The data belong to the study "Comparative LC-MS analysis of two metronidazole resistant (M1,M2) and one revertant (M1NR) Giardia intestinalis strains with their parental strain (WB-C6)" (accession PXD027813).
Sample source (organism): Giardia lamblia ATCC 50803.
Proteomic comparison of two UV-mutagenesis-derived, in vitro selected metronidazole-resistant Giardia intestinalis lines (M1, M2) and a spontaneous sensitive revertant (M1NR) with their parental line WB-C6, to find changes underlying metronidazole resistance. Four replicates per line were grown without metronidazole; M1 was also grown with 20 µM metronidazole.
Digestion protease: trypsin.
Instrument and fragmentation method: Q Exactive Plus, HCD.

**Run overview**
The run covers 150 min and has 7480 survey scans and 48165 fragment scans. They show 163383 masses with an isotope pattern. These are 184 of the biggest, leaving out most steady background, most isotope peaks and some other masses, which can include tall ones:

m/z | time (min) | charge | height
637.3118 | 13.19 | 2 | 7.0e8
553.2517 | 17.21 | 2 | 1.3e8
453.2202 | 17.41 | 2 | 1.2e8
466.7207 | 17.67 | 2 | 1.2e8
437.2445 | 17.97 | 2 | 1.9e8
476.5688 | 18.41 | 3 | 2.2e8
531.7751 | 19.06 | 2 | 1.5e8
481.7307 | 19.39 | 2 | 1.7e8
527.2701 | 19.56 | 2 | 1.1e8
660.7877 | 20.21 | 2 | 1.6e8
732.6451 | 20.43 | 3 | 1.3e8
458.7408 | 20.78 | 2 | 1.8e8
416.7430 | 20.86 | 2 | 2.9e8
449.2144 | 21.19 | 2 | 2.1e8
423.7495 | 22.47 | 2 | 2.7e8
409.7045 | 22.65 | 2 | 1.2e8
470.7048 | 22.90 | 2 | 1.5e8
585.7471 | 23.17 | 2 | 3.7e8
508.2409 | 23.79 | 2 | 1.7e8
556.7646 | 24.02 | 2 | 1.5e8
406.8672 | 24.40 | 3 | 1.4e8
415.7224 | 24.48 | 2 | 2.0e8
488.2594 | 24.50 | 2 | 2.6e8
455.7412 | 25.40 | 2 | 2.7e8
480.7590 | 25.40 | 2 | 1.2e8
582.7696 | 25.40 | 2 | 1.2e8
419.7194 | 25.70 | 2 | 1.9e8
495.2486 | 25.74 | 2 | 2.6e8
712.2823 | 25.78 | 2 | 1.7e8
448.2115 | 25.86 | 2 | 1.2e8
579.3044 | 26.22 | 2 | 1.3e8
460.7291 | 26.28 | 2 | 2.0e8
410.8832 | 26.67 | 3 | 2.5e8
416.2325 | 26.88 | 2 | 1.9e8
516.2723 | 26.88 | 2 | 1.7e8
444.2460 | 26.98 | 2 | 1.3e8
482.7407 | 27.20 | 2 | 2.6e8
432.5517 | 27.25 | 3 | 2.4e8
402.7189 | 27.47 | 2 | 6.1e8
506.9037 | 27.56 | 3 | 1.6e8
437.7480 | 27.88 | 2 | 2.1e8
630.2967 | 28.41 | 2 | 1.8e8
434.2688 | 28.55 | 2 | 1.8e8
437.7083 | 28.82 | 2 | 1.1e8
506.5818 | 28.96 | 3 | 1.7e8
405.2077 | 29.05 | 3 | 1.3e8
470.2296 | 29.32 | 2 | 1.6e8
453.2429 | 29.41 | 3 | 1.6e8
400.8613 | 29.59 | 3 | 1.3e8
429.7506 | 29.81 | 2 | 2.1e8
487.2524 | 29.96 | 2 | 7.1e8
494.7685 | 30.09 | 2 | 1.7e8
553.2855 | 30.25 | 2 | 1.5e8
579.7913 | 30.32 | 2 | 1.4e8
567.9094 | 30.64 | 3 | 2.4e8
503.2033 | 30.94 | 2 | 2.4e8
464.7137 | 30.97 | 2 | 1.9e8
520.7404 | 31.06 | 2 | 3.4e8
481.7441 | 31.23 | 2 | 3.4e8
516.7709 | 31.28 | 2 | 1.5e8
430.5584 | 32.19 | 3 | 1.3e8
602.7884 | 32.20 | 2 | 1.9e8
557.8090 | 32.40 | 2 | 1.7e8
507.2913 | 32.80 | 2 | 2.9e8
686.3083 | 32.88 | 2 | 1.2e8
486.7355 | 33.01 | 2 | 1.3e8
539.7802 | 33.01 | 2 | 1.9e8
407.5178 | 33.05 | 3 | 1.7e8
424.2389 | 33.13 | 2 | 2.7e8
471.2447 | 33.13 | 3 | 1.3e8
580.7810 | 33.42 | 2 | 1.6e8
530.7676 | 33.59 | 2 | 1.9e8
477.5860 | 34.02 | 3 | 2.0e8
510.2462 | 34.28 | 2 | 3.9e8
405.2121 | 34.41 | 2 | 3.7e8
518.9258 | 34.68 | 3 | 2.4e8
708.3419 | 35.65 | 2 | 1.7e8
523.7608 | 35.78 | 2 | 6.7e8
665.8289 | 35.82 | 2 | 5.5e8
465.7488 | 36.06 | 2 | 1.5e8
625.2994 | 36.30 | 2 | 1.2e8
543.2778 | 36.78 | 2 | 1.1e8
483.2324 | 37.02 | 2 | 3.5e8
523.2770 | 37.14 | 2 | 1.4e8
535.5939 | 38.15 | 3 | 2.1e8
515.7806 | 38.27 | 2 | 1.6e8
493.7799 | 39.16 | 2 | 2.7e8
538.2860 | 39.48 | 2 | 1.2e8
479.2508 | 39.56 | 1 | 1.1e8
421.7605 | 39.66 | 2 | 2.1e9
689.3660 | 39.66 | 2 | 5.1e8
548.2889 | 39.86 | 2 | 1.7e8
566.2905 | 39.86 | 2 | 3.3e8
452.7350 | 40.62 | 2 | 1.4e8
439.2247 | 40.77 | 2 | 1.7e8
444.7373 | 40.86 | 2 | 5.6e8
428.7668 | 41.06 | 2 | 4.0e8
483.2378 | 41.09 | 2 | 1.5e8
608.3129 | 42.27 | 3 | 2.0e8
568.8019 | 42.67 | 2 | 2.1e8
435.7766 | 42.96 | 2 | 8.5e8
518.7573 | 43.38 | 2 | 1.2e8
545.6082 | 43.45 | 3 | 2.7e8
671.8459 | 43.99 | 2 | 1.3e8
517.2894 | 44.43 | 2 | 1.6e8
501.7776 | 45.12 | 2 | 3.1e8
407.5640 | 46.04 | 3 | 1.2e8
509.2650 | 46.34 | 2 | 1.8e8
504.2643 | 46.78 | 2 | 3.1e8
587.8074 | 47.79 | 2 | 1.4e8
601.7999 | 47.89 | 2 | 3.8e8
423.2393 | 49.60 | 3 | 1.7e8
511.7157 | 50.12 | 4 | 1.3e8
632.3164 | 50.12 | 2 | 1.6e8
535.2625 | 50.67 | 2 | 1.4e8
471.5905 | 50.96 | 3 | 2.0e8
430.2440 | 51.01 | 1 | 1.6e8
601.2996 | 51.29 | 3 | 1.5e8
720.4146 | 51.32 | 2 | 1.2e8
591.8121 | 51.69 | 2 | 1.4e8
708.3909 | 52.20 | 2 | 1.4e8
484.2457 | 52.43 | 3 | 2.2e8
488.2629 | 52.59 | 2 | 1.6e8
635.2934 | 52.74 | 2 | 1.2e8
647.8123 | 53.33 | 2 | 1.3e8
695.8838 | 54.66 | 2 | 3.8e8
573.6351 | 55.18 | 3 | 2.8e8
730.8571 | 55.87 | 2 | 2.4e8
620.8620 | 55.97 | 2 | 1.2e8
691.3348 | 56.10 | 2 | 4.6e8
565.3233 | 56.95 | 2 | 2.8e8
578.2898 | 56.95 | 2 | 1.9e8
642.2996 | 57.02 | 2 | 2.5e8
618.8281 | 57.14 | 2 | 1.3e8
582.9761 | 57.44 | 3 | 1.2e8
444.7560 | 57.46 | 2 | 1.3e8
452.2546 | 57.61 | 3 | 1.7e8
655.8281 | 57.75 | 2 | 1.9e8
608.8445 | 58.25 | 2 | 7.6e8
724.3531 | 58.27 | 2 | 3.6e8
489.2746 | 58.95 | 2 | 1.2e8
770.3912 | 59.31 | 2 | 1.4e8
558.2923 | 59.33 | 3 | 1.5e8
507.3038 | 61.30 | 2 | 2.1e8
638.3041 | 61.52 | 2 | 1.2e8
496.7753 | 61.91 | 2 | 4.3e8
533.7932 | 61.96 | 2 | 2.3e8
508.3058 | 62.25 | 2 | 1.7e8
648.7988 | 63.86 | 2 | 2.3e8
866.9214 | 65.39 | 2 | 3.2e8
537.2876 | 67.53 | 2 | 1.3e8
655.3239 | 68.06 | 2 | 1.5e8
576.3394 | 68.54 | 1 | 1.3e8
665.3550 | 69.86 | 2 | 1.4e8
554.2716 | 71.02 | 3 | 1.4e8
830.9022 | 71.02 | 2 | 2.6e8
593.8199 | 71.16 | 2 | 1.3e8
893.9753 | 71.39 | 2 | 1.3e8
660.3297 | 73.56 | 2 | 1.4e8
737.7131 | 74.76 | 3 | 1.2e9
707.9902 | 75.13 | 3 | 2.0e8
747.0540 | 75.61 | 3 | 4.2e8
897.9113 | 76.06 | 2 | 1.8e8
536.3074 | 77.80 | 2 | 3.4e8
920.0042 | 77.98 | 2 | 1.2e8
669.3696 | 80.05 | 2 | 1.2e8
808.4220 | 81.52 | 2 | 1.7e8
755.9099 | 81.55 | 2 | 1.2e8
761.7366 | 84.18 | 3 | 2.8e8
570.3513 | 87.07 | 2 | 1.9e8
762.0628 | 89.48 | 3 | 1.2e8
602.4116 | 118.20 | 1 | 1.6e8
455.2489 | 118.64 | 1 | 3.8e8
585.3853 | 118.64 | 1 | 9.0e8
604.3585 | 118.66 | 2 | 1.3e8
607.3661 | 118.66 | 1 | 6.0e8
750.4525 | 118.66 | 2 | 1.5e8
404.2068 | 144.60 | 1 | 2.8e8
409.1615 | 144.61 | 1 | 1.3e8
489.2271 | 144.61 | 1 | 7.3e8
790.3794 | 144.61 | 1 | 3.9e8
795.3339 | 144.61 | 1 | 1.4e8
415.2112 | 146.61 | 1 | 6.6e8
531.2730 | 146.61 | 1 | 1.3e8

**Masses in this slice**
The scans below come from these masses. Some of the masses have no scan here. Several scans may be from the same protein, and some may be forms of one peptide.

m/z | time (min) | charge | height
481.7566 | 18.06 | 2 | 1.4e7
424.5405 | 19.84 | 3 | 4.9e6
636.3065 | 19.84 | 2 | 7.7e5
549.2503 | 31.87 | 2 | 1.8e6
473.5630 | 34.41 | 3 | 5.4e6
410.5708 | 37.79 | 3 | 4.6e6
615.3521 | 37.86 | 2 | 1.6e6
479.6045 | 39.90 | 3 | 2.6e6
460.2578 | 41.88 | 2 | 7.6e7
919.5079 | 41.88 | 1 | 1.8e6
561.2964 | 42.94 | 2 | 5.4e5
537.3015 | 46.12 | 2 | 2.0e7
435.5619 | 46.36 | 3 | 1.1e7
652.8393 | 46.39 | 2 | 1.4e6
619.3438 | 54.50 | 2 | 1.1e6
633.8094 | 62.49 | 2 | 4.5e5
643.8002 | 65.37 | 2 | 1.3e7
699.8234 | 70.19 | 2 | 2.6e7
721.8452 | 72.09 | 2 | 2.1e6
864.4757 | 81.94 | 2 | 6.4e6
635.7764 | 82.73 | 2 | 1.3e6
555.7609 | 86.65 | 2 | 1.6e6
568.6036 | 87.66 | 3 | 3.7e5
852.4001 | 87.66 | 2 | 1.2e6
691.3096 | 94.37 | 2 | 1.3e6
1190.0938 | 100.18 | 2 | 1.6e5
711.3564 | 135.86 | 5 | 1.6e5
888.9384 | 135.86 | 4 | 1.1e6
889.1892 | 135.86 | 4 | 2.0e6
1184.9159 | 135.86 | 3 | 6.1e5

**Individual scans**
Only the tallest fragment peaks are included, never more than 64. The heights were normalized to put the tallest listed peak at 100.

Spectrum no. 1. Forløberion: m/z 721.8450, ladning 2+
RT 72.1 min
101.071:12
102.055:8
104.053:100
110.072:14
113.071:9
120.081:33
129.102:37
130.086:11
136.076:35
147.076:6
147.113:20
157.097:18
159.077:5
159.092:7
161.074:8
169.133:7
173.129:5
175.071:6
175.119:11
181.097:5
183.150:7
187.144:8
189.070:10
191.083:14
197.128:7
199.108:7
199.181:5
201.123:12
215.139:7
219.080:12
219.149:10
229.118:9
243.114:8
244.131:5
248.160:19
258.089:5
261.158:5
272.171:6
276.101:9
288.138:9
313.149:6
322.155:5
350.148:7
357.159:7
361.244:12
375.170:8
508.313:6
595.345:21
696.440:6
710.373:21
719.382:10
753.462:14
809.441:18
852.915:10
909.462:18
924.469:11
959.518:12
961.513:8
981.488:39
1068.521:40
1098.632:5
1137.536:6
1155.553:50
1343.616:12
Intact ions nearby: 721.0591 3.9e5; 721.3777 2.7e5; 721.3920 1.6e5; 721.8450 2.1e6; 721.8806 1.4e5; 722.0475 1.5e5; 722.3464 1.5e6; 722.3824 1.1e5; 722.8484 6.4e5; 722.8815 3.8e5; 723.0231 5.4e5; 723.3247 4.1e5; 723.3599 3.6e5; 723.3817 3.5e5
Putative peptide: VGMSSGDVDSFLTK
Reliability: near certain, 99%
Source protein: Ribosomal protein S12 (GL50803_0033862, A8BUG8)
Identified fragments: [(147.113, "y1"), (248.160, "y2"), (361.244, "y3"), (508.313, "y4"), (595.345, "y5"), (710.373, "y6"), (809.441, "y7"), (924.469, "y8"), (981.488, "y9"), (1068.521, "y10"), (1155.553, "y11"), (1343.616, "y13"), (157.097, "b2"), (288.138, "b3"), (375.170, "b4"), (130.086, "y1-NH3"), (1137.536, "y11-H2O"), (357.159, "b4-H2O"), (129.102, "a2"), (147.076, "internal SS-CO"), (161.074, "internal GM-CO"), (175.071, "internal SS"), (187.144, "internal LT-CO"), (189.070, "internal GM"), (191.083, "internal MS-CO"), (197.128, "internal LT-H2O"), (215.139, "internal LT"), (219.080, "internal MS"), (258.089, "internal GMS-H2O"), (261.158, "internal FL"), (276.101, "internal GMS"), (104.053, "immonium M"), (120.081, "immonium F")]

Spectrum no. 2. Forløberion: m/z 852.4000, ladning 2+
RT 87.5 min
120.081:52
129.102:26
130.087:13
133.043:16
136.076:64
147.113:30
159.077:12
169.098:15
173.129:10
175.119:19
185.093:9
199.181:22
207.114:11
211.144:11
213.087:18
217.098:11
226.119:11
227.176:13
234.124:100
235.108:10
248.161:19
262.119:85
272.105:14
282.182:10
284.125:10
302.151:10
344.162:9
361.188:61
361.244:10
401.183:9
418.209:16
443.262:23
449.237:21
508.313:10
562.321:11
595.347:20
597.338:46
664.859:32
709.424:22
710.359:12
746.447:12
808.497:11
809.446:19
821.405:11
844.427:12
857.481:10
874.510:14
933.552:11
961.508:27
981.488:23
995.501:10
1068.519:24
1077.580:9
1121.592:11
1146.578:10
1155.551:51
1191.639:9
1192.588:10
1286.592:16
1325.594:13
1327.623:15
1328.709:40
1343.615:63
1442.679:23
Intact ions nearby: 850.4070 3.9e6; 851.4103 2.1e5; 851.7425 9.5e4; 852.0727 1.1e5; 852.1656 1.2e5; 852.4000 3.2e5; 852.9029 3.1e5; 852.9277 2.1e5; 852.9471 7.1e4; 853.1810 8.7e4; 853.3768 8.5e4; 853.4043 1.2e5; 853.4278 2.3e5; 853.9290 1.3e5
Against scan 1, the neutral mass is about 261.11 Da heavier. Recurring here: scan 1's y3, y4, y5, y7, y9, y10, y11 and y13. Shifted by that mass: scan 1's b2 to 418.209 (b4 here).
Putative peptide: NFVGMSSGDVDSFLTK
Reliability: near certain, 99%
Source protein: Ribosomal protein S12 (GL50803_0033862, A8BUG8)
Identified fragments: [(147.113, "y1"), (248.161, "y2"), (361.244, "y3"), (508.313, "y4"), (595.347, "y5"), (809.446, "y7"), (981.488, "y9"), (1068.519, "y10"), (1155.551, "y11"), (1286.592, "y12"), (1343.615, "y13"), (1442.679, "y14"), (262.119, "b2"), (361.188, "b3"), (418.209, "b4"), (129.102, "y1-H2O"), (130.087, "y1-NH3"), (1325.594, "y13-H2O"), (344.162, "b3-NH3"), (401.183, "b4-NH3"), (234.124, "a2"), (207.114, "internal SF-CO"), (217.098, "internal SF-H2O"), (235.108, "internal SF"), (449.237, "internal SFLT"), (120.081, "immonium F")]

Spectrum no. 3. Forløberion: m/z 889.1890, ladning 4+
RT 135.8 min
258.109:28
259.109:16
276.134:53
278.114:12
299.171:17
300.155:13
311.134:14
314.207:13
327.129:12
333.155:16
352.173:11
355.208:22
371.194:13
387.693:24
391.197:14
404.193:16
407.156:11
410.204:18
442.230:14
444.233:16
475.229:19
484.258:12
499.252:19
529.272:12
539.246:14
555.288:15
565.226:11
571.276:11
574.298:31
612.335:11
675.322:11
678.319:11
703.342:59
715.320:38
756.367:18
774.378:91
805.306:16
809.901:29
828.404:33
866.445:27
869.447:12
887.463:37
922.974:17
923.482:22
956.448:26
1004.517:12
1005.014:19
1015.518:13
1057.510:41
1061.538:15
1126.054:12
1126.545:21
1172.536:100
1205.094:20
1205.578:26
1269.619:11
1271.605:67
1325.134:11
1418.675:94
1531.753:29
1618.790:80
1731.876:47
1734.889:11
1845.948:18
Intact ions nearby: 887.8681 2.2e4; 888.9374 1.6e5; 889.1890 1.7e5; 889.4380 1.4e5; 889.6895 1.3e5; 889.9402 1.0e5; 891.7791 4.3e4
Putative peptide: FQGAAVEALQESAENYIISLFVDTQLC[+57.0215]AEHAK selected as M+1
Reliability: near certain, 99%
Source protein: Histone H3 (GL50803_00135231, E2RU29)
Identified fragments: [(355.208, "y3"), (555.288, "y5"), (715.320, "y6"), (828.404, "y7"), (1057.510, "y9"), (1172.536, "y10"), (1271.605, "y11"), (1418.675, "y12"), (1531.753, "y13"), (1618.790, "y14"), (809.901, "y14 2+"), (1731.876, "y15"), (866.445, "y15 2+"), (922.974, "y16 2+"), (1004.517, "y17 2+"), (1061.538, "y18 2+"), (1126.054, "y19 2+"), (1205.094, "y21 2+"), (1269.619, "y22 2+"), (276.134, "b2"), (333.155, "b3"), (404.193, "b4"), (475.229, "b5"), (574.298, "b6"), (703.342, "b7"), (774.378, "b8"), (887.463, "b9"), (1015.518, "b10"), (1325.134, "y23-NH3 2+"), (259.109, "b2-NH3"), (756.367, "b8-H2O"), (869.447, "b9-H2O"), (1126.545, "b11-H2O"), (258.109, "internal QE"), (278.114, "internal NY"), (299.171, "internal GAAV"), (300.155, "internal AVE"), (314.207, "internal IIS"), (371.194, "internal LQE"), (391.197, "internal NYI"), (407.156, "internal ENY"), (442.230, "internal EALQ"), (923.482, "y16 2+ isotope"), (1005.014, "y17 2+ isotope")]

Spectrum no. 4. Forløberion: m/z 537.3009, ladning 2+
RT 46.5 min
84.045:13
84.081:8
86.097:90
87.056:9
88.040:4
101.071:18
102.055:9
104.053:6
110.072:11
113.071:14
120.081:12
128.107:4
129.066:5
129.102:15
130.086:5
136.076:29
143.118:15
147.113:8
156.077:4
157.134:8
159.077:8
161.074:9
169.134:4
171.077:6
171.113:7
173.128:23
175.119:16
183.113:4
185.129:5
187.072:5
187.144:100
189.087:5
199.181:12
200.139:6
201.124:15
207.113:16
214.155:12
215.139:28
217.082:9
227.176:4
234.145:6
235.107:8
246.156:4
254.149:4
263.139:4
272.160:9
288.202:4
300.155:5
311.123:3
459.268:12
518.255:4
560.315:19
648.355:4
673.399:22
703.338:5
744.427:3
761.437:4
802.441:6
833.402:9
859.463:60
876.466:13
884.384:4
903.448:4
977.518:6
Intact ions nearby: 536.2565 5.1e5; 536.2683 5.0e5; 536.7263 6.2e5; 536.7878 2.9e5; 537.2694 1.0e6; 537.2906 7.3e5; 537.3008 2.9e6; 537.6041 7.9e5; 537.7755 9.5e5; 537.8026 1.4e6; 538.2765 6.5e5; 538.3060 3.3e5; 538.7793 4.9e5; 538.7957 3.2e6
Putative peptide: TLGELTGQVR
Reliability: near certain, 99%
Source protein: Ribosomal protein S12 (GL50803_0033862, A8BUG8)
Identified fragments: [(175.119, "y1"), (459.268, "y4"), (560.315, "y5"), (673.399, "y6"), (802.441, "y7"), (859.463, "y8"), (215.139, "b2"), (272.160, "b3"), (254.149, "b3-H2O"), (187.144, "a2"), (143.118, "internal LG-CO"), (159.077, "internal TG"), (171.113, "internal LG"), (187.072, "internal GE"), (300.155, "internal LGE"), (84.045, "immonium E-H2O"), (86.097, "immonium L/I"), (101.071, "immonium Q"), (102.055, "immonium E")]

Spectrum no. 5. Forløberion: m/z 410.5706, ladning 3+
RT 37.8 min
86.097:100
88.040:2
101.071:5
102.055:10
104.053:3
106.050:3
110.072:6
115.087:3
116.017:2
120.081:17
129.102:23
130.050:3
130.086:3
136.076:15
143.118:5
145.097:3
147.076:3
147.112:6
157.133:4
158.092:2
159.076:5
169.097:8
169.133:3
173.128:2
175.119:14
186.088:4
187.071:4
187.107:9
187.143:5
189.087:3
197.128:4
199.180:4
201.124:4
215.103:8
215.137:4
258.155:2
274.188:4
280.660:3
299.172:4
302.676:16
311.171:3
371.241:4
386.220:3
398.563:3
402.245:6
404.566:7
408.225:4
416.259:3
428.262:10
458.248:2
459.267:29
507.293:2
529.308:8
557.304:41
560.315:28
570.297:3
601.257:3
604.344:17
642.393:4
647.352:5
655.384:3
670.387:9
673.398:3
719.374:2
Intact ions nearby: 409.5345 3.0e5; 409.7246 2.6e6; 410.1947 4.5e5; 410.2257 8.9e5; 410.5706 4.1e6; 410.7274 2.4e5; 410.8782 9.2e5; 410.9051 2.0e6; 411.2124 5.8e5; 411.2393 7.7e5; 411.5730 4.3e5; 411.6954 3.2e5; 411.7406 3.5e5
Relative to scan 4, the neutral mass is about 156.10 Da heavier. Recurring here: that scan's y1, y4, y5 and y6. Moved by the same mass: scan 4's b2 to 371.241 (b3 here), b3 to 428.262 (b4 here).
Putative peptide: RTLGELTGQVR
Reliability: near certain, 99%
Source protein: Ribosomal protein S12 (GL50803_0033862, A8BUG8)
Identified fragments: [(175.119, "y1"), (274.188, "y2"), (402.245, "y3"), (459.267, "y4"), (560.315, "y5"), (280.660, "y5 2+"), (673.398, "y6"), (258.155, "b2"), (371.241, "b3"), (428.262, "b4"), (557.304, "b5"), (670.387, "b6"), (386.220, "b7 2+"), (158.092, "y1-NH3"), (655.384, "y6-H2O"), (529.308, "a5"), (642.393, "a6"), (404.566, "p-H2O 3+"), (159.076, "internal TG"), (186.088, "internal GQ"), (187.071, "internal GE"), (187.143, "internal TL-CO"), (197.128, "internal TL-H2O"), (215.137, "internal TL"), (86.097, "immonium L/I"), (101.071, "immonium Q"), (102.055, "immonium E")]

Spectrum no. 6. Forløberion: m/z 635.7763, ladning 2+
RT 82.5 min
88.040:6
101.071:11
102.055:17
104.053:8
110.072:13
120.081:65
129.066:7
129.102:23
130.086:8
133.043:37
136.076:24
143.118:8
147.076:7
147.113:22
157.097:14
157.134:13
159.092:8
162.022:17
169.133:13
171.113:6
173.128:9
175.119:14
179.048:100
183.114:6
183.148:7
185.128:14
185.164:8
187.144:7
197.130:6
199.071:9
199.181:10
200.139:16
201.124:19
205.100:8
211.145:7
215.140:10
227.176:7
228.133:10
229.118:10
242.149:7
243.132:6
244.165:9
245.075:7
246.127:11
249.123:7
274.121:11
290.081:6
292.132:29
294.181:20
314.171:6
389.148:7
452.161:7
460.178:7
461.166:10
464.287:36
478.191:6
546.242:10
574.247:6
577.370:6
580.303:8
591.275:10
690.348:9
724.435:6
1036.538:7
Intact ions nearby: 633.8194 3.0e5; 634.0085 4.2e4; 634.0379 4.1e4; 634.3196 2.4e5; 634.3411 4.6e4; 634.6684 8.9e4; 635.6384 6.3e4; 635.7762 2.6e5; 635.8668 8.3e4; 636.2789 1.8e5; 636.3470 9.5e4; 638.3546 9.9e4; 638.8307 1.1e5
Putative peptide: QYADIVEC[+57.0215]LC[+57.0215]
Reliability: near certain, 99%
Source protein: Ribosomal protein S12 (GL50803_0033862, A8BUG8)
Identified fragments: [(179.048, "y1"), (452.161, "y3"), (292.132, "b2"), (478.191, "b4"), (591.275, "b5"), (690.348, "b6"), (274.121, "b2-H2O"), (460.178, "b4-H2O"), (461.166, "b4-NH3"), (574.247, "b5-NH3"), (101.071, "a1"), (389.148, "internal VEC[+57.0215]"), (88.040, "immonium D"), (102.055, "immonium E"), (133.043, "immonium C(cam)"), (136.076, "immonium Y")]

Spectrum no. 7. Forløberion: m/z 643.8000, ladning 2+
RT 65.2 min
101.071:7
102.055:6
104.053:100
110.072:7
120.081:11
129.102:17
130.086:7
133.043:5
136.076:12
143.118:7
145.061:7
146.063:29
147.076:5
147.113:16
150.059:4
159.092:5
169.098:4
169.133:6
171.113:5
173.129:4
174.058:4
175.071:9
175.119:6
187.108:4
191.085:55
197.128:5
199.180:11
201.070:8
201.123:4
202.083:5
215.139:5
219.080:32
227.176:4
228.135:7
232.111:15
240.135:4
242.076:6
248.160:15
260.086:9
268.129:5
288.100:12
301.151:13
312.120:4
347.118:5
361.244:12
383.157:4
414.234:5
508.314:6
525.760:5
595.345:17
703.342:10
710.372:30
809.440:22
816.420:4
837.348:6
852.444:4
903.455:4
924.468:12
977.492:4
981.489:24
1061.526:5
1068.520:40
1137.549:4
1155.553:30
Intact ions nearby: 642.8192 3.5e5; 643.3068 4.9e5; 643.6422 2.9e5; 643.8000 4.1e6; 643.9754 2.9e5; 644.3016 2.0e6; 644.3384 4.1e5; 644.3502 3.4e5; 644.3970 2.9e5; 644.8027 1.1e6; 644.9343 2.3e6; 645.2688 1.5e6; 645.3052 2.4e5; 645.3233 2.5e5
Compared with scan 1, this peptide measures about 156.09 Da lighter. The peaks in common include that scan's y4, y5, y6, y7, y8, y9, y10 and y11. Shifted by that mass: that scan's b4 to 219.080 (b2 here).
Putative peptide: MSSGDVDSFLTK
Reliability: near certain, 99%
Source protein: Ribosomal protein S12 (GL50803_0033862, A8BUG8)
Identified fragments: [(147.113, "y1"), (248.160, "y2"), (361.244, "y3"), (508.314, "y4"), (595.345, "y5"), (710.372, "y6"), (809.440, "y7"), (924.468, "y8"), (981.489, "y9"), (1068.520, "y10"), (1155.553, "y11"), (219.080, "b2"), (129.102, "y1-H2O"), (130.086, "y1-NH3"), (525.760, "y10-H2O 2+"), (1137.549, "y11-H2O"), (201.070, "b2-H2O"), (288.100, "b3-H2O"), (191.085, "a2"), (145.061, "internal SG"), (147.076, "internal SS-CO"), (175.071, "internal SS"), (197.128, "internal LT-H2O"), (215.139, "internal LT"), (242.076, "internal SGD-H2O"), (260.086, "internal SGD"), (347.118, "internal SSGD"), (104.053, "immonium M"), (120.081, "immonium F")]

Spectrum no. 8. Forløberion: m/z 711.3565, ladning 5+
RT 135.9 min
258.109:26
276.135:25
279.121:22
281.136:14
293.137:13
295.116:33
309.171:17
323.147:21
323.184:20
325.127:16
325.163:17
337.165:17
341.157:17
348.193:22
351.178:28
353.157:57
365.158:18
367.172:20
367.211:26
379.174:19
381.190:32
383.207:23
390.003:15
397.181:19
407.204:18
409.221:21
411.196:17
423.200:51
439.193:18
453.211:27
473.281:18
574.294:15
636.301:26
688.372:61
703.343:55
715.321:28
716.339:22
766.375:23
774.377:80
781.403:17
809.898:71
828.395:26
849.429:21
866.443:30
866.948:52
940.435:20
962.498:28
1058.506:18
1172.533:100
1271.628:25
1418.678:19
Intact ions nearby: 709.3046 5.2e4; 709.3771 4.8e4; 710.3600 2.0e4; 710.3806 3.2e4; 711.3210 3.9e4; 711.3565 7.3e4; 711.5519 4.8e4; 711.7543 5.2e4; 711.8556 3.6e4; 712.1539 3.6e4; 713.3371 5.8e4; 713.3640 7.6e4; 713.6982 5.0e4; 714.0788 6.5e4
Putative peptide: FQGAAVEALQESAENYIISLFVDTQLC[+57.0215]AEHAK
Reliability: very likely, 90%
Source protein: Histone H3 (GL50803_00135231, E2RU29)
Identified fragments: [(715.321, "y6"), (828.395, "y7"), (1172.533, "y10"), (1271.628, "y11"), (636.301, "y11 2+"), (1418.678, "y12"), (766.375, "y13 2+"), (809.898, "y14 2+"), (866.443, "y15 2+"), (276.135, "b2"), (574.294, "b6"), (703.343, "b7"), (774.377, "b8"), (348.193, "internal SLF"), (866.948, "y15 2+ isotope")]

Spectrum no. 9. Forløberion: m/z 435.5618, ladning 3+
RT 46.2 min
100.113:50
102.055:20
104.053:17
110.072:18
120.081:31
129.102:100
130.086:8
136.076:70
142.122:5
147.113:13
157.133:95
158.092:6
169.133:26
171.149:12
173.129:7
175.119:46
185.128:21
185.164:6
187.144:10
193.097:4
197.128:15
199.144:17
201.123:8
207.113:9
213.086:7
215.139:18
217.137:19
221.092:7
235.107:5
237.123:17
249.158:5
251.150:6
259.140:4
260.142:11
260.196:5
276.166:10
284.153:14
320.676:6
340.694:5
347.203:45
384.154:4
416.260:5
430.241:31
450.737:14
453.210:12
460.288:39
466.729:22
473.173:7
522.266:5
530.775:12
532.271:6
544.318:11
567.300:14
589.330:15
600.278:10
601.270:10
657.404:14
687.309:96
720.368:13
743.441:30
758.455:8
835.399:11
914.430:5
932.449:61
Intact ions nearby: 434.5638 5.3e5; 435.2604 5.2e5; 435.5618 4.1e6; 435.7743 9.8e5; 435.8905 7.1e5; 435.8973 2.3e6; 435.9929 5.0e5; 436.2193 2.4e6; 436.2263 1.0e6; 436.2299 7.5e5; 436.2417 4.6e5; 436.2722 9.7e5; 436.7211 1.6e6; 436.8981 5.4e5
Putative peptide: IMKPDMELATR
Reliability: near certain, 99%
Source protein: Histone H3 (GL50803_00135231, E2RU29)
Identified fragments: [(175.119, "y1"), (276.166, "y2"), (347.203, "y3"), (460.288, "y4"), (589.330, "y5"), (720.368, "y6"), (835.399, "y7"), (932.449, "y8"), (466.729, "y8 2+"), (530.775, "y9 2+"), (158.092, "y1-NH3"), (259.140, "y2-NH3"), (522.266, "y9-NH3 2+"), (567.300, "b5-H2O"), (284.153, "b5-H2O 2+"), (217.137, "a2"), (473.173, "internal PDME"), (102.055, "immonium E"), (104.053, "immonium M")]

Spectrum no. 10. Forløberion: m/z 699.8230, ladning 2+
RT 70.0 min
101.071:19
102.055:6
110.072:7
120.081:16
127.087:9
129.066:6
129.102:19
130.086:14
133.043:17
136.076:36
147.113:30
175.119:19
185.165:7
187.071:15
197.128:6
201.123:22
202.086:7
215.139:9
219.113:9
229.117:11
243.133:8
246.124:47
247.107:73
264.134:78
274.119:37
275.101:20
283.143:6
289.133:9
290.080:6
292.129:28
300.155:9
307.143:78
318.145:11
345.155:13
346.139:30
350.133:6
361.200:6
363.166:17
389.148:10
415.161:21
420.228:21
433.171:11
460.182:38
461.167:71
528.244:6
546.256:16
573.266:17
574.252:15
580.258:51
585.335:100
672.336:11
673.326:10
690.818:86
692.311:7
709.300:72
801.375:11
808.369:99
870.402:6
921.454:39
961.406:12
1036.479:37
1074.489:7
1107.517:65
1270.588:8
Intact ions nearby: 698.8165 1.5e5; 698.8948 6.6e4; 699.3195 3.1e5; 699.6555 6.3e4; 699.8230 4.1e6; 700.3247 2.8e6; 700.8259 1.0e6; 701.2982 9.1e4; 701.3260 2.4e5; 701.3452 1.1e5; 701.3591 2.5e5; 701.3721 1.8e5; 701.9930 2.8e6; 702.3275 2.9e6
Compared with scan 6, this peptide measures about 128.09 Da heavier. Recurring here: that scan's b2. Shifted by that mass: that scan's y1 to 307.143 (y2 here), y3 to 580.258 (y4 here).
Putative peptide: QYADIVEC[+57.0215]LC[+57.0215]K
Reliability: near certain, 99%
Source protein: Ribosomal protein S12 (GL50803_0033862, A8BUG8)
Identified fragments: [(147.113, "y1"), (307.143, "y2"), (420.228, "y3"), (580.258, "y4"), (709.300, "y5"), (808.369, "y6"), (921.454, "y7"), (1036.479, "y8"), (1107.517, "y9"), (1270.588, "y10"), (292.129, "b2"), (363.166, "b3"), (129.102, "y1-H2O"), (130.086, "y1-NH3"), (289.133, "y2-H2O"), (274.119, "b2-H2O"), (275.101, "b2-NH3"), (345.155, "b3-H2O"), (346.139, "b3-NH3"), (460.182, "b4-H2O"), (461.167, "b4-NH3"), (573.266, "b5-H2O"), (574.252, "b5-NH3"), (672.336, "b6-H2O"), (801.375, "b7-H2O"), (961.406, "b8-H2O"), (1074.489, "b9-H2O"), (101.071, "a1"), (264.134, "a2"), (690.818, "p-H2O 2+"), (187.071, "internal AD"), (201.123, "internal DI-CO"), (229.117, "internal DI"), (290.080, "internal EC[+57.0215]"), (300.155, "internal ADI"), (350.133, "internal YAD"), (389.148, "internal VEC[+57.0215]"), (102.055, "immonium E"), (133.043, "immonium C(cam)"), (136.076, "immonium Y")]

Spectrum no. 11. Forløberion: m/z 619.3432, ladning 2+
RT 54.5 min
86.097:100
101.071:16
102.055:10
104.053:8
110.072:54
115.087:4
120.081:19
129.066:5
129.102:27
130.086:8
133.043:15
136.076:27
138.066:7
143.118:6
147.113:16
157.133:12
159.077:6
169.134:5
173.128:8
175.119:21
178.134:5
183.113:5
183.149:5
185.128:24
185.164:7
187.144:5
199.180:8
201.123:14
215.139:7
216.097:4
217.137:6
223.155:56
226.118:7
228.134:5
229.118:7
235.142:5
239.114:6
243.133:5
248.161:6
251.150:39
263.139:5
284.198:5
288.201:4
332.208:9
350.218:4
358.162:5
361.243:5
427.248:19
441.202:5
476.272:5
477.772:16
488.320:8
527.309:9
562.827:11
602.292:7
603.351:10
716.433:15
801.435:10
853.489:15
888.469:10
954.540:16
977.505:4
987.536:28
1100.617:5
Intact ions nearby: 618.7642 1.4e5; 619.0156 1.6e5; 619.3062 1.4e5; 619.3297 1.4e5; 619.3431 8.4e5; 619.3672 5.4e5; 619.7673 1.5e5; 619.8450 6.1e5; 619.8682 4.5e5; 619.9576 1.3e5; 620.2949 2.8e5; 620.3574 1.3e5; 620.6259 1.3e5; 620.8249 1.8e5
Putative peptide: HIVSPIDDLTK
Reliability: near certain, 99%
Source protein: Dmc1b (GL50803_0013346, E2RTP7)
Identified fragments: [(147.113, "y1"), (248.161, "y2"), (361.243, "y3"), (476.272, "y4"), (801.435, "y7"), (888.469, "y8"), (987.536, "y9"), (1100.617, "y10"), (251.150, "b2"), (350.218, "b3"), (129.102, "y1-H2O"), (130.086, "y1-NH3"), (332.208, "b3-H2O"), (223.155, "a2"), (187.144, "internal LT-CO"), (201.123, "internal ID-CO"), (215.139, "internal LT"), (229.118, "internal ID"), (86.097, "immonium L/I"), (110.072, "immonium H")]

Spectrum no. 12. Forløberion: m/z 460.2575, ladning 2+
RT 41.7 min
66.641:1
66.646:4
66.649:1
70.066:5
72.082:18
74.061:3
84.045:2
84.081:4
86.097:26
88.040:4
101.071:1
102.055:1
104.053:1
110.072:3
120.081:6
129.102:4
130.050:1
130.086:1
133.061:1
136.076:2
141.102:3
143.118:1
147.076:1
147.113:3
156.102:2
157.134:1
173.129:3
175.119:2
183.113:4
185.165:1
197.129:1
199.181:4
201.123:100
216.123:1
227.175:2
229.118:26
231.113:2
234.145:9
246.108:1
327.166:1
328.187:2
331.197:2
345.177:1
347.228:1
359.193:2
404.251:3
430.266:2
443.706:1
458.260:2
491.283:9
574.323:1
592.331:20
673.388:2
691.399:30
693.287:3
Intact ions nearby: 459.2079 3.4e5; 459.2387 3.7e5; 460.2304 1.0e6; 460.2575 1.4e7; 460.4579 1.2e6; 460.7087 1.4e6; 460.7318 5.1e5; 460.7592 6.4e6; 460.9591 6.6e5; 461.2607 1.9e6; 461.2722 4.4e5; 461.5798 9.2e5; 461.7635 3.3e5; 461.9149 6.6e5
Putative peptide: DIVTSGLSK
Reliability: near certain, 99%
Source protein: Histone H3 (GL50803_00135231, E2RU29)
Identified fragments: [(147.113, "y1"), (234.145, "y2"), (347.228, "y3"), (404.251, "y4"), (491.283, "y5"), (592.331, "y6"), (691.399, "y7"), (229.118, "b2"), (328.187, "b3"), (129.102, "y1-H2O"), (130.086, "y1-NH3"), (574.323, "y6-H2O"), (673.388, "y7-H2O"), (88.040, "a1"), (201.123, "a2"), (246.108, "internal TSG"), (345.177, "internal VTSG"), (359.193, "internal TSGL"), (72.082, "immonium V"), (74.061, "immonium T"), (84.081, "immonium K-NH3"), (86.097, "immonium L/I")]

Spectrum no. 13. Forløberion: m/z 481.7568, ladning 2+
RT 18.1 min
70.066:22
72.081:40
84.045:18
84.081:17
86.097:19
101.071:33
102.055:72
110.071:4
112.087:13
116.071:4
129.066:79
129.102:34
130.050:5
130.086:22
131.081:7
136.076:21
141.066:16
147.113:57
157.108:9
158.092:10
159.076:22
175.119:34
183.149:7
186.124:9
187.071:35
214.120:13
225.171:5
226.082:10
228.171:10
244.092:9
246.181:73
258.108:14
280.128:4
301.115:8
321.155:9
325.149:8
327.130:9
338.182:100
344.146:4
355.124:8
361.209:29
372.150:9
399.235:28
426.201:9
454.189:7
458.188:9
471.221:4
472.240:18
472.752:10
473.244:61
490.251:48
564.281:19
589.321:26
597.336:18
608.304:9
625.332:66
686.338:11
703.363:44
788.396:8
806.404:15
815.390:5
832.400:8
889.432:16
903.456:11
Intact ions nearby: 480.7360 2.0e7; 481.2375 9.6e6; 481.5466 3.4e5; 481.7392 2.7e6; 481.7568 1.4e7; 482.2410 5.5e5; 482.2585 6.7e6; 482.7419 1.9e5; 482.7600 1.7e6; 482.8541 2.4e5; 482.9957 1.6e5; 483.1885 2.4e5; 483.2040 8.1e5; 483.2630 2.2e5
Putative peptide: RIEPEYR
Reliability: near certain, 98%
Source protein: Histone H3 (GL50803_00135231, E2RU29)
Identified fragments: [(175.119, "y1"), (338.182, "y2"), (564.281, "y4"), (806.404, "y6"), (399.235, "b3"), (625.332, "b5"), (788.396, "b6"), (157.108, "y1-H2O"), (158.092, "y1-NH3"), (321.155, "y2-NH3"), (608.304, "b5-NH3"), (597.336, "a5"), (472.752, "p-H2O 2+"), (473.244, "p-NH3 2+"), (70.066, "immonium P"), (84.045, "immonium E-H2O"), (86.097, "immonium L/I"), (102.055, "immonium E"), (112.087, "immonium R-NH3"), (136.076, "immonium Y")]
Likely interfering peptide: AGENVEDVK [z=2] - b2 129.066, y1 147.113, y2 246.181, b3 258.108, y3 361.209, b4 372.150, b5 471.221, y4 490.251, y5 589.321, y6 703.363, y7 832.400, y8 889.432

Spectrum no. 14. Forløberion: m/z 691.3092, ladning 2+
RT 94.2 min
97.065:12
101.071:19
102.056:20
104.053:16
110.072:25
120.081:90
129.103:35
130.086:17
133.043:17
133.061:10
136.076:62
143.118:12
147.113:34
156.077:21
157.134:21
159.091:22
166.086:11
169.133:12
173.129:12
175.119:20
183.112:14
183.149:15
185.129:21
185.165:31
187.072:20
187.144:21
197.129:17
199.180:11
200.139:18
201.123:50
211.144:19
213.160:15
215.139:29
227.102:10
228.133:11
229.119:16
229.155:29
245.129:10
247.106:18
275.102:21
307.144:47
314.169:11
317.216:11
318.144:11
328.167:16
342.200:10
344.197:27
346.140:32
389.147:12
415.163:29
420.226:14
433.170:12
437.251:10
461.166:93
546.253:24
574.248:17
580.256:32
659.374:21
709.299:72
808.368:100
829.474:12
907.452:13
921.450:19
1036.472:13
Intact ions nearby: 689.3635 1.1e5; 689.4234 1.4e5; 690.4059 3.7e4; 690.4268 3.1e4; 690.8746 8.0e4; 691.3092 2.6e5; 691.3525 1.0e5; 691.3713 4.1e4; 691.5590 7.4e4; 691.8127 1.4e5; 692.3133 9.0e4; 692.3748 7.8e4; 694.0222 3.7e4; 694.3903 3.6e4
Against scan 10, this peptide measures about 17.03 Da lighter. The peaks in common include that scan's y1, y2, y3, y4, y5, y6, y7 and y8. Shifted by that mass: scan 10's b2 to 275.102, b3 to 346.140.
Putative peptide: [-17.0265]-QYADIVEC[+57.0215]LC[+57.0215]K
Reliability: near certain, 99%
Source protein: Ribosomal protein S12 (GL50803_0033862, A8BUG8)
Identified fragments: [(147.113, "y1"), (307.144, "y2"), (420.226, "y3"), (580.256, "y4"), (709.299, "y5"), (808.368, "y6"), (921.450, "y7"), (1036.472, "y8"), (275.102, "b2"), (346.140, "b3"), (461.166, "b4"), (574.248, "b5"), (129.103, "y1-H2O"), (130.086, "y1-NH3"), (247.106, "a2"), (318.144, "a3"), (433.170, "a4"), (546.253, "a5"), (342.200, "internal IVE"), (389.147, "internal VEC[+57.0215]"), (101.071, "immonium Q"), (102.056, "immonium E"), (133.043, "immonium C(cam)"), (136.076, "immonium Y")]

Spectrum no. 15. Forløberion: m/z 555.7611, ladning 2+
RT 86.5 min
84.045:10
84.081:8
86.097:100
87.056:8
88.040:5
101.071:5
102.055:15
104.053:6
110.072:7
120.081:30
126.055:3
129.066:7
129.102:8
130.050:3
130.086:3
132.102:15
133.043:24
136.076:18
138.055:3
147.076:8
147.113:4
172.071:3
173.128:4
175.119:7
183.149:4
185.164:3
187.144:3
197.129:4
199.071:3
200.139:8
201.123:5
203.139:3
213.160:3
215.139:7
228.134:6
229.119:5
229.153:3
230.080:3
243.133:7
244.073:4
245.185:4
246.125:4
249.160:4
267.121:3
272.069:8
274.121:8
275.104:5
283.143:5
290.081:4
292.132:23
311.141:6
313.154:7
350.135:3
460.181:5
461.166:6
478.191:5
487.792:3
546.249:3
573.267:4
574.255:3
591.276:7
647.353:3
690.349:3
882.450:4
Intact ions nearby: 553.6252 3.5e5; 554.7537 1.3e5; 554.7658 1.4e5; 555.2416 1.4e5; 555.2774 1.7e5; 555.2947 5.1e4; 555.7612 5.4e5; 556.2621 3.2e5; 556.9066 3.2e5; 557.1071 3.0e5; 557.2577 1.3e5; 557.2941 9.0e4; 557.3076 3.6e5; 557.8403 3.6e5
Compared with scan 6, the neutral mass is about 160.03 Da lighter. The peaks in common include that scan's b2, b4, b5 and b6.
Putative peptide: QYADIVEC[+57.0215]L
Reliability: near certain, 98%
Source protein: Ribosomal protein S12 (GL50803_0033862, A8BUG8)
Identified fragments: [(132.102, "y1"), (292.132, "b2"), (478.191, "b4"), (591.276, "b5"), (690.349, "b6"), (274.121, "b2-H2O"), (275.104, "b2-NH3"), (460.181, "b4-H2O"), (461.166, "b4-NH3"), (573.267, "b5-H2O"), (574.255, "b5-NH3"), (101.071, "a1"), (185.164, "internal IV-CO"), (201.123, "internal DI-CO"), (213.160, "internal IV"), (229.119, "internal DI"), (272.069, "internal EC[+57.0215]-H2O"), (290.081, "internal EC[+57.0215]"), (350.135, "internal YAD"), (84.045, "immonium E-H2O"), (86.097, "immonium L/I"), (88.040, "immonium D"), (102.055, "immonium E"), (133.043, "immonium C(cam)"), (136.076, "immonium Y")]

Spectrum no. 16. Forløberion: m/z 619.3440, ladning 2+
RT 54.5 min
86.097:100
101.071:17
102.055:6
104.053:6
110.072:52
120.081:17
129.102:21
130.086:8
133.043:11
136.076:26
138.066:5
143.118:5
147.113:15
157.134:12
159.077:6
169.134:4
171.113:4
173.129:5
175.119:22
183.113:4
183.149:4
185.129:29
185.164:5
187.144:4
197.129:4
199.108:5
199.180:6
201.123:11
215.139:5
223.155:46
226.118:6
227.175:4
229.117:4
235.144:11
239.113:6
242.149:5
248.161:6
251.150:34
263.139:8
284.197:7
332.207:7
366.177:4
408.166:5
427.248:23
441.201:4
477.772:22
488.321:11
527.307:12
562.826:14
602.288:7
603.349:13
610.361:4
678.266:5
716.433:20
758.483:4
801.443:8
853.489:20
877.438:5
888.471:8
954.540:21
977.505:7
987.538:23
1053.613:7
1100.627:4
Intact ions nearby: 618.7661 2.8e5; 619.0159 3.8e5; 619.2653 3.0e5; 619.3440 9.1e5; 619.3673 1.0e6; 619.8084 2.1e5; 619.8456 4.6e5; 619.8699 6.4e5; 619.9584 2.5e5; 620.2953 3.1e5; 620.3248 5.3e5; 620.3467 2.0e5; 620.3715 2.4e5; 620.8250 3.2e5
Same precursor as scan 11 and at about the same time. Shared peaks include that scan's b2, y1, y2, y7, y8, y9 and y10.
Putative peptide: HIVSPIDDLTK
Reliability: near certain, 99%
Source protein: Dmc1b (GL50803_0013346, E2RTP7)
Identified fragments: [(147.113, "y1"), (248.161, "y2"), (801.443, "y7"), (888.471, "y8"), (987.538, "y9"), (1100.627, "y10"), (251.150, "b2"), (877.438, "b8"), (129.102, "y1-H2O"), (130.086, "y1-NH3"), (332.207, "b3-H2O"), (223.155, "a2"), (441.201, "internal PIDD"), (86.097, "immonium L/I"), (110.072, "immonium H")]

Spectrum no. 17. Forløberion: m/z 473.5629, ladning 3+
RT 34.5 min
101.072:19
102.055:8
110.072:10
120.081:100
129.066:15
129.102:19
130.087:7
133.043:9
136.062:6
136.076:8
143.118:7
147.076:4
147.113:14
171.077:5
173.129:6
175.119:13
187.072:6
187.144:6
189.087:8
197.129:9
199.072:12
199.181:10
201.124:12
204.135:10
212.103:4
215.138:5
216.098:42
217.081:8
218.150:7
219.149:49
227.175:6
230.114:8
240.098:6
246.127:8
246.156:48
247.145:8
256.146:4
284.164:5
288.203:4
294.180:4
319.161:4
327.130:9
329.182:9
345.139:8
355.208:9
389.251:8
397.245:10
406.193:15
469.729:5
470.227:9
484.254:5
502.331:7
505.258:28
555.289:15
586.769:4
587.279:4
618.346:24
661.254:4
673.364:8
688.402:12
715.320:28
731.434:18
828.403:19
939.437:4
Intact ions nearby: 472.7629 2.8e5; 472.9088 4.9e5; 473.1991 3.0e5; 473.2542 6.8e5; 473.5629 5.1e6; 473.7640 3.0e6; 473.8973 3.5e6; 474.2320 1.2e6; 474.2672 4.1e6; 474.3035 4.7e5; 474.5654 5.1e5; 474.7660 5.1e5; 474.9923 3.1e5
Putative peptide: FVDTQLC[+57.0215]AEHAK
Reliability: near certain, 99%
Source protein: Histone H3 (GL50803_00135231, E2RU29)
Identified fragments: [(147.113, "y1"), (218.150, "y2"), (355.208, "y3"), (484.254, "y4"), (555.289, "y5"), (715.320, "y6"), (828.403, "y7"), (586.769, "y10 2+"), (247.145, "b2"), (129.102, "y1-H2O"), (130.087, "y1-NH3"), (201.124, "y2-NH3"), (406.193, "y7-NH3 2+"), (939.437, "y8-NH3"), (469.729, "y8-H2O 2+"), (219.149, "a2"), (327.130, "internal DTQ-H2O"), (345.139, "internal DTQ"), (101.072, "immonium Q"), (102.055, "immonium E"), (110.072, "immonium H"), (120.081, "immonium F"), (133.043, "immonium C(cam)")]

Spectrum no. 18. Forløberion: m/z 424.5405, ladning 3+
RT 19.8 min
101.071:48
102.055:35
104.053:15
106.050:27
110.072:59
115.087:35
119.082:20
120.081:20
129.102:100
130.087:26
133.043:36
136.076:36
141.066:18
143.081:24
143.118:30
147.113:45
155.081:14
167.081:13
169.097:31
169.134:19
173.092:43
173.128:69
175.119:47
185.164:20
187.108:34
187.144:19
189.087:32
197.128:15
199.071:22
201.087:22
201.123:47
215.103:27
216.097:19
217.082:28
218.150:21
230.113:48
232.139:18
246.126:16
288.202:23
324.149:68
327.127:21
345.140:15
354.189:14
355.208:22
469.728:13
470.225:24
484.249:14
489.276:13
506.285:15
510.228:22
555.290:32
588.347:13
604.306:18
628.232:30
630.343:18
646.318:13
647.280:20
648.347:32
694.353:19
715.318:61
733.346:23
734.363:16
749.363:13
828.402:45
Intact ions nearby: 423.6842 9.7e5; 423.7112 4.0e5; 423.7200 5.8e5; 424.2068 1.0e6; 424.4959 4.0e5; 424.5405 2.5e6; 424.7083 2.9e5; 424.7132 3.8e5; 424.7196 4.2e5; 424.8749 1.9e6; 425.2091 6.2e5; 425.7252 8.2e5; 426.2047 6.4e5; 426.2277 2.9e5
Compared with scan 17, the neutral mass is about 147.07 Da lighter. The peaks in common include that scan's y1, y2, y3, y4, y5, y6 and y7.
Putative peptide: VDTQLC[+57.0215]AEHAK
Reliability: near certain, 99%
Source protein: Histone H3 (GL50803_00135231, E2RU29)
Identified fragments: [(147.113, "y1"), (218.150, "y2"), (355.208, "y3"), (484.249, "y4"), (555.290, "y5"), (715.318, "y6"), (828.402, "y7"), (215.103, "b2"), (129.102, "y1-H2O"), (130.087, "y1-NH3"), (201.123, "y2-NH3"), (469.728, "y8-H2O 2+"), (470.225, "y8-NH3 2+"), (187.108, "a2"), (327.127, "internal DTQ-H2O"), (345.140, "internal DTQ"), (101.071, "immonium Q"), (102.055, "immonium E"), (110.072, "immonium H"), (133.043, "immonium C(cam)")]

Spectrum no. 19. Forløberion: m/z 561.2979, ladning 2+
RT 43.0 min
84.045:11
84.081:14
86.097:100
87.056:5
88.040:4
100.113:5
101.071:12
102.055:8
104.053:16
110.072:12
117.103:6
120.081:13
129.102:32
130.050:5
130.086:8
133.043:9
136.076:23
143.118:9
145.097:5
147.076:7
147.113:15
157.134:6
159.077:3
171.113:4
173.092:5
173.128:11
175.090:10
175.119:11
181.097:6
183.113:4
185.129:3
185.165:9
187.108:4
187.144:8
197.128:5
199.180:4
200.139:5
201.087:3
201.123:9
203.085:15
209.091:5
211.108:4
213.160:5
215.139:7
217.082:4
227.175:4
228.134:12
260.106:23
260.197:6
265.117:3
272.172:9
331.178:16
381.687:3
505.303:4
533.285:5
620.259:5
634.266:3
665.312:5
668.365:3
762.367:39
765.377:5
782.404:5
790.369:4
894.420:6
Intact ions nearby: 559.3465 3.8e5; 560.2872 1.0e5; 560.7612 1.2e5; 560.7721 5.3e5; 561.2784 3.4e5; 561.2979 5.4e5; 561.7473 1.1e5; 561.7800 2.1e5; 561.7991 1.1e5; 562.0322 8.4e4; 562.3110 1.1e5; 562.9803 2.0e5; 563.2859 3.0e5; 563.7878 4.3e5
Putative peptide: EPINYTGSIK
Reliability: likely, 80%
Other candidates: another sequence or form (long shot, 20%)
Source protein: DNA-directed RNA polymerase subunit (GL50803_0023496, A8B7R7), if the peptide is right
Identified fragments: [(147.113, "y1"), (260.197, "y2"), (505.303, "y5"), (668.365, "y6"), (782.404, "y7"), (129.102, "y1-H2O"), (130.086, "y1-NH3"), (765.377, "y7-NH3"), (209.091, "b2-H2O"), (102.055, "a1"), (84.045, "immonium E-H2O"), (84.081, "immonium K-NH3"), (86.097, "immonium L/I"), (87.056, "immonium N"), (136.076, "immonium Y")]

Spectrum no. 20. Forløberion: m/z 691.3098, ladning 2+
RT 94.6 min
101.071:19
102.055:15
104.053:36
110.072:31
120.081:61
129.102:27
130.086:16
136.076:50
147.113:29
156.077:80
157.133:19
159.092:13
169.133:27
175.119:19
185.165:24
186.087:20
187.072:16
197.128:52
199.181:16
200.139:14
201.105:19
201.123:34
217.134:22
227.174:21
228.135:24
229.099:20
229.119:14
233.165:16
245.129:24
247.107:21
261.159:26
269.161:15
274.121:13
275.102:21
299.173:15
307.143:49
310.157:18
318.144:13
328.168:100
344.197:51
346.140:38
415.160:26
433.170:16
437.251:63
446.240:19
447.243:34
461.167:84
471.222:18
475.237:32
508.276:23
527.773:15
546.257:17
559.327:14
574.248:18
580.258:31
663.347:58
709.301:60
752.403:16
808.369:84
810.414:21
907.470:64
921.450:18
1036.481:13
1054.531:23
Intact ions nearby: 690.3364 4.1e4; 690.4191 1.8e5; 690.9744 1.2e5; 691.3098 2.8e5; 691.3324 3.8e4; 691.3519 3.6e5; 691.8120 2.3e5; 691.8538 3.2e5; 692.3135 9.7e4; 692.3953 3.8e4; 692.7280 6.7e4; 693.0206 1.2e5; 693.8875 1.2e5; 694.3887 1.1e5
The same precursor as scan 14 and at about the same time. Shared peaks include that scan's b5, y1, y2, y4, y5, y6, y7 and y8.
Putative peptide: [-17.0265]-QYADIVEC[+57.0215]LC[+57.0215]K
Reliability: near certain, 99%
Source protein: Ribosomal protein S12 (GL50803_0033862, A8BUG8)
Identified fragments: [(147.113, "y1"), (307.143, "y2"), (580.258, "y4"), (709.301, "y5"), (808.369, "y6"), (921.450, "y7"), (1036.481, "y8"), (275.102, "b2"), (346.140, "b3"), (461.167, "b4"), (574.248, "b5"), (129.102, "y1-H2O"), (130.086, "y1-NH3"), (247.107, "a2"), (318.144, "a3"), (433.170, "a4"), (546.257, "a5"), (101.071, "immonium Q"), (102.055, "immonium E"), (136.076, "immonium Y")]

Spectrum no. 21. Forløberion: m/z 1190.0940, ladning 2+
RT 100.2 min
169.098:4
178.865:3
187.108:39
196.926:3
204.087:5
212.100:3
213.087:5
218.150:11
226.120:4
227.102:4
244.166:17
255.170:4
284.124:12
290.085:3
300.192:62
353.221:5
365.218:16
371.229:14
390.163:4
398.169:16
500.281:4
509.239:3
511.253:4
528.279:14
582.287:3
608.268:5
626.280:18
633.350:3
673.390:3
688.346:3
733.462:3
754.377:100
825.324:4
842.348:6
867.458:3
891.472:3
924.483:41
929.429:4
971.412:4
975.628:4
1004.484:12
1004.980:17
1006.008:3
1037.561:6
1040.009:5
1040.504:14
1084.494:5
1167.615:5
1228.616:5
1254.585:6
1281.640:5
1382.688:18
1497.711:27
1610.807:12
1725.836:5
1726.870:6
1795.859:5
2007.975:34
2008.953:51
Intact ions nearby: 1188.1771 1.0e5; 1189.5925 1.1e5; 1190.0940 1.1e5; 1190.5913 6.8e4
Putative peptide: SVIAPDANLDTDEIGLPEYFAK selected as M+1
Reliability: near certain, 98%
Source protein: DNA-directed RNA polymerase subunit (GL50803_0023496, A8B7R7)
Identified fragments: [(218.150, "y2"), (365.218, "y3"), (528.279, "y4"), (754.377, "y6"), (867.458, "y7"), (924.483, "y8"), (1037.561, "y9"), (1281.640, "y11"), (1382.688, "y12"), (1497.711, "y13"), (1610.807, "y14"), (1795.859, "y16"), (2007.975, "y18"), (1004.484, "y18 2+"), (1040.009, "y19 2+"), (187.108, "b2"), (300.192, "b3"), (371.229, "b4"), (511.253, "y4-NH3"), (169.098, "b2-H2O"), (353.221, "b4-H2O"), (213.087, "internal PD"), (227.102, "internal PE"), (284.124, "internal APD"), (390.163, "internal PEY"), (398.169, "internal PDAN"), (608.268, "internal PEYFA"), (626.280, "internal PDANLD"), (1004.980, "y18 2+ isotope"), (1040.504, "y19 2+ isotope")]

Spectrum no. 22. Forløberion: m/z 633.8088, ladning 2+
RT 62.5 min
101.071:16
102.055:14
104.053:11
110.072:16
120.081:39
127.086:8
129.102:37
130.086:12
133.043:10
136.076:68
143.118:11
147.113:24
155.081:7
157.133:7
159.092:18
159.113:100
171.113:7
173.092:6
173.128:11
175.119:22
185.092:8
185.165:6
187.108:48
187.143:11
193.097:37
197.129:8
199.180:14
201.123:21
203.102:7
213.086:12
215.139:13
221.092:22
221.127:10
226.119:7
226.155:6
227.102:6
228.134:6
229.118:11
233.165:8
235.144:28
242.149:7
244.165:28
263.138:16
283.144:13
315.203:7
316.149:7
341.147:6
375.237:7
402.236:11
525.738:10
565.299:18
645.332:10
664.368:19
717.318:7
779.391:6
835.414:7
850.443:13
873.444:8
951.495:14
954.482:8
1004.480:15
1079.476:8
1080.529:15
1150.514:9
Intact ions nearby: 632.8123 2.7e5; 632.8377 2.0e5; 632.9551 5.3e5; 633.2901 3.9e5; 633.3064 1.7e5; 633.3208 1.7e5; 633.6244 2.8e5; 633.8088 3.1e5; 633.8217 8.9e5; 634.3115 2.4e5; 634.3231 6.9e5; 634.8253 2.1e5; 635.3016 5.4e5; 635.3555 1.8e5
Putative peptide: YVMDIEGGNLR
Reliability: toss-up, 55%
Other candidates: another sequence or form (toss-up, 45%)
Source protein: DNA-directed RNA polymerase subunit (GL50803_0023496, A8B7R7), if the peptide is right
Identified fragments: [(175.119, "y1"), (645.332, "y6"), (873.444, "y8"), (1004.480, "y9"), (263.138, "b2"), (235.144, "a2"), (102.055, "immonium E"), (104.053, "immonium M"), (136.076, "immonium Y")]

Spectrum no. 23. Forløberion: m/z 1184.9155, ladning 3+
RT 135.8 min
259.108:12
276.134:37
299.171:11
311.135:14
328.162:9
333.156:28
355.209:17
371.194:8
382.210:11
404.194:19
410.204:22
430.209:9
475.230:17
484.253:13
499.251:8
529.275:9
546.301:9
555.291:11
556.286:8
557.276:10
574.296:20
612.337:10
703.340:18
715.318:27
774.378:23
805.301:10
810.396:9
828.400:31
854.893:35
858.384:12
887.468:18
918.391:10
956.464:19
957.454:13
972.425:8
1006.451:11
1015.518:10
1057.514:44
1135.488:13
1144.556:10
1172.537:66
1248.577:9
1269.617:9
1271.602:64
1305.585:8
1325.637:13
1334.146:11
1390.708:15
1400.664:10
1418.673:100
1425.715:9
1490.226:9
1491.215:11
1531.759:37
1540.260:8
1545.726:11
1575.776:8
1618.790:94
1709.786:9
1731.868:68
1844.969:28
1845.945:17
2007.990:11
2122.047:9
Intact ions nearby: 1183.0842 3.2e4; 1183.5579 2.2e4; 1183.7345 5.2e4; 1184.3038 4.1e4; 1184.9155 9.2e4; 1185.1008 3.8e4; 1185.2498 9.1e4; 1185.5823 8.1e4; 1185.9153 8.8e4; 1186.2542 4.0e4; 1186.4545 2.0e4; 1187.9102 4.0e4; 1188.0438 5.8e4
Same neutral mass as scan 8, at another charge and at about the same time. The peaks in common include scan 8's b6, b7, b8, y6, y7, y10, y11 and y12.
Putative peptide: FQGAAVEALQESAENYIISLFVDTQLC[+57.0215]AEHAK
Reliability: near certain, 99%
Source protein: Histone H3 (GL50803_00135231, E2RU29)
Identified fragments: [(355.209, "y3"), (484.253, "y4"), (555.291, "y5"), (715.318, "y6"), (828.400, "y7"), (956.464, "y8"), (1057.514, "y9"), (1172.537, "y10"), (1271.602, "y11"), (1418.673, "y12"), (1531.759, "y13"), (1618.790, "y14"), (1731.868, "y15"), (1844.969, "y16"), (2122.047, "y18"), (1269.617, "y22 2+"), (1425.715, "y25 2+"), (1490.226, "y26 2+"), (276.134, "b2"), (333.156, "b3"), (404.194, "b4"), (475.230, "b5"), (574.296, "b6"), (703.340, "b7"), (774.378, "b8"), (887.468, "b9"), (1015.518, "b10"), (1144.556, "b11"), (1545.726, "b15"), (810.396, "y7-H2O"), (1400.664, "y12-H2O"), (259.108, "b2-NH3"), (556.286, "b6-H2O"), (557.276, "b6-NH3"), (546.301, "a6"), (299.171, "internal GAAV"), (328.162, "internal QGAA"), (371.194, "internal LQE")]

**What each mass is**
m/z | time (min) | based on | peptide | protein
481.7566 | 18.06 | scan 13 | RIEPEYR | Histone H3 (E2RU29)
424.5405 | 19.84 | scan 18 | VDTQLC[+57.0215]AEHAK | Histone H3 (E2RU29)
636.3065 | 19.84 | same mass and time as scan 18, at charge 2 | VDTQLC[+57.0215]AEHAK | Histone H3 (E2RU29)
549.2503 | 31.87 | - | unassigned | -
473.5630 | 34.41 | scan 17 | FVDTQLC[+57.0215]AEHAK | Histone H3 (E2RU29)
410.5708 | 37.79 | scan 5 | RTLGELTGQVR | Ribosomal protein S12 (A8BUG8)
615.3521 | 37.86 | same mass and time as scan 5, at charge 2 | RTLGELTGQVR | Ribosomal protein S12 (A8BUG8)
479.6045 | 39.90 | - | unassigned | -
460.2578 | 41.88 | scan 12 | DIVTSGLSK | Histone H3 (E2RU29)
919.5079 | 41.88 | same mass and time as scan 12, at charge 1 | DIVTSGLSK | Histone H3 (E2RU29)
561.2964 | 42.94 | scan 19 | EPINYTGSIK (uncertain) | DNA-directed RNA polymerase subunit (A8B7R7), if the peptide is right
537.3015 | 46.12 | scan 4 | TLGELTGQVR | Ribosomal protein S12 (A8BUG8)
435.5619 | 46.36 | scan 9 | IMKPDMELATR | Histone H3 (E2RU29)
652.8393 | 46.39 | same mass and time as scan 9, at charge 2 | IMKPDMELATR | Histone H3 (E2RU29)
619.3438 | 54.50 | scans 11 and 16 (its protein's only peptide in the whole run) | HIVSPIDDLTK | Dmc1b (E2RTP7) (rests on one peptide)
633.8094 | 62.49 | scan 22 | YVMDIEGGNLR (uncertain) | DNA-directed RNA polymerase subunit (A8B7R7), if the peptide is right
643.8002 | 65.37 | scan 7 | MSSGDVDSFLTK | Ribosomal protein S12 (A8BUG8)
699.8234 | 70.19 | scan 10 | QYADIVEC[+57.0215]LC[+57.0215]K | Ribosomal protein S12 (A8BUG8)
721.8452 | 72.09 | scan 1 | VGMSSGDVDSFLTK | Ribosomal protein S12 (A8BUG8)
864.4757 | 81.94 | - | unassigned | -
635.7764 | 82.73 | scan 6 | QYADIVEC[+57.0215]LC[+57.0215] | Ribosomal protein S12 (A8BUG8)
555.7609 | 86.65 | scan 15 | QYADIVEC[+57.0215]L | Ribosomal protein S12 (A8BUG8)
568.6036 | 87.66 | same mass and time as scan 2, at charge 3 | NFVGMSSGDVDSFLTK | Ribosomal protein S12 (A8BUG8)
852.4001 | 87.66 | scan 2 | NFVGMSSGDVDSFLTK | Ribosomal protein S12 (A8BUG8)
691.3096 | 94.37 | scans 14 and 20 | [-17.0265]-QYADIVEC[+57.0215]LC[+57.0215]K | Ribosomal protein S12 (A8BUG8)
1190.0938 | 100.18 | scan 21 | SVIAPDANLDTDEIGLPEYFAK selected as M+1 | DNA-directed RNA polymerase subunit (A8B7R7)
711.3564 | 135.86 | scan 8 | FQGAAVEALQESAENYIISLFVDTQLC[+57.0215]AEHAK | Histone H3 (E2RU29)
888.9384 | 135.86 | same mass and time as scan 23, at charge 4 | FQGAAVEALQESAENYIISLFVDTQLC[+57.0215]AEHAK | Histone H3 (E2RU29)
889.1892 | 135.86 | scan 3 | FQGAAVEALQESAENYIISLFVDTQLC[+57.0215]AEHAK selected as M+1 | Histone H3 (E2RU29)
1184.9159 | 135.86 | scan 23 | FQGAAVEALQESAENYIISLFVDTQLC[+57.0215]AEHAK | Histone H3 (E2RU29)

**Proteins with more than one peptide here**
- Scans 1, 2, 4, 5, 6, 7, 10, 14, 15 and 20: 8 peptides of Ribosomal protein S12 (GL50803_0033862, A8BUG8). These scans cover residues 52-62, 75-85 and 106-121 of its 125 residues.
- Scans 3, 8, 9, 12, 13, 17, 18 and 23: 6 peptides of Histone H3 (GL50803_00135231, E2RU29). These scans cover residues 75-83, 88-119, 123-133 and 137-143 of its 146 residues.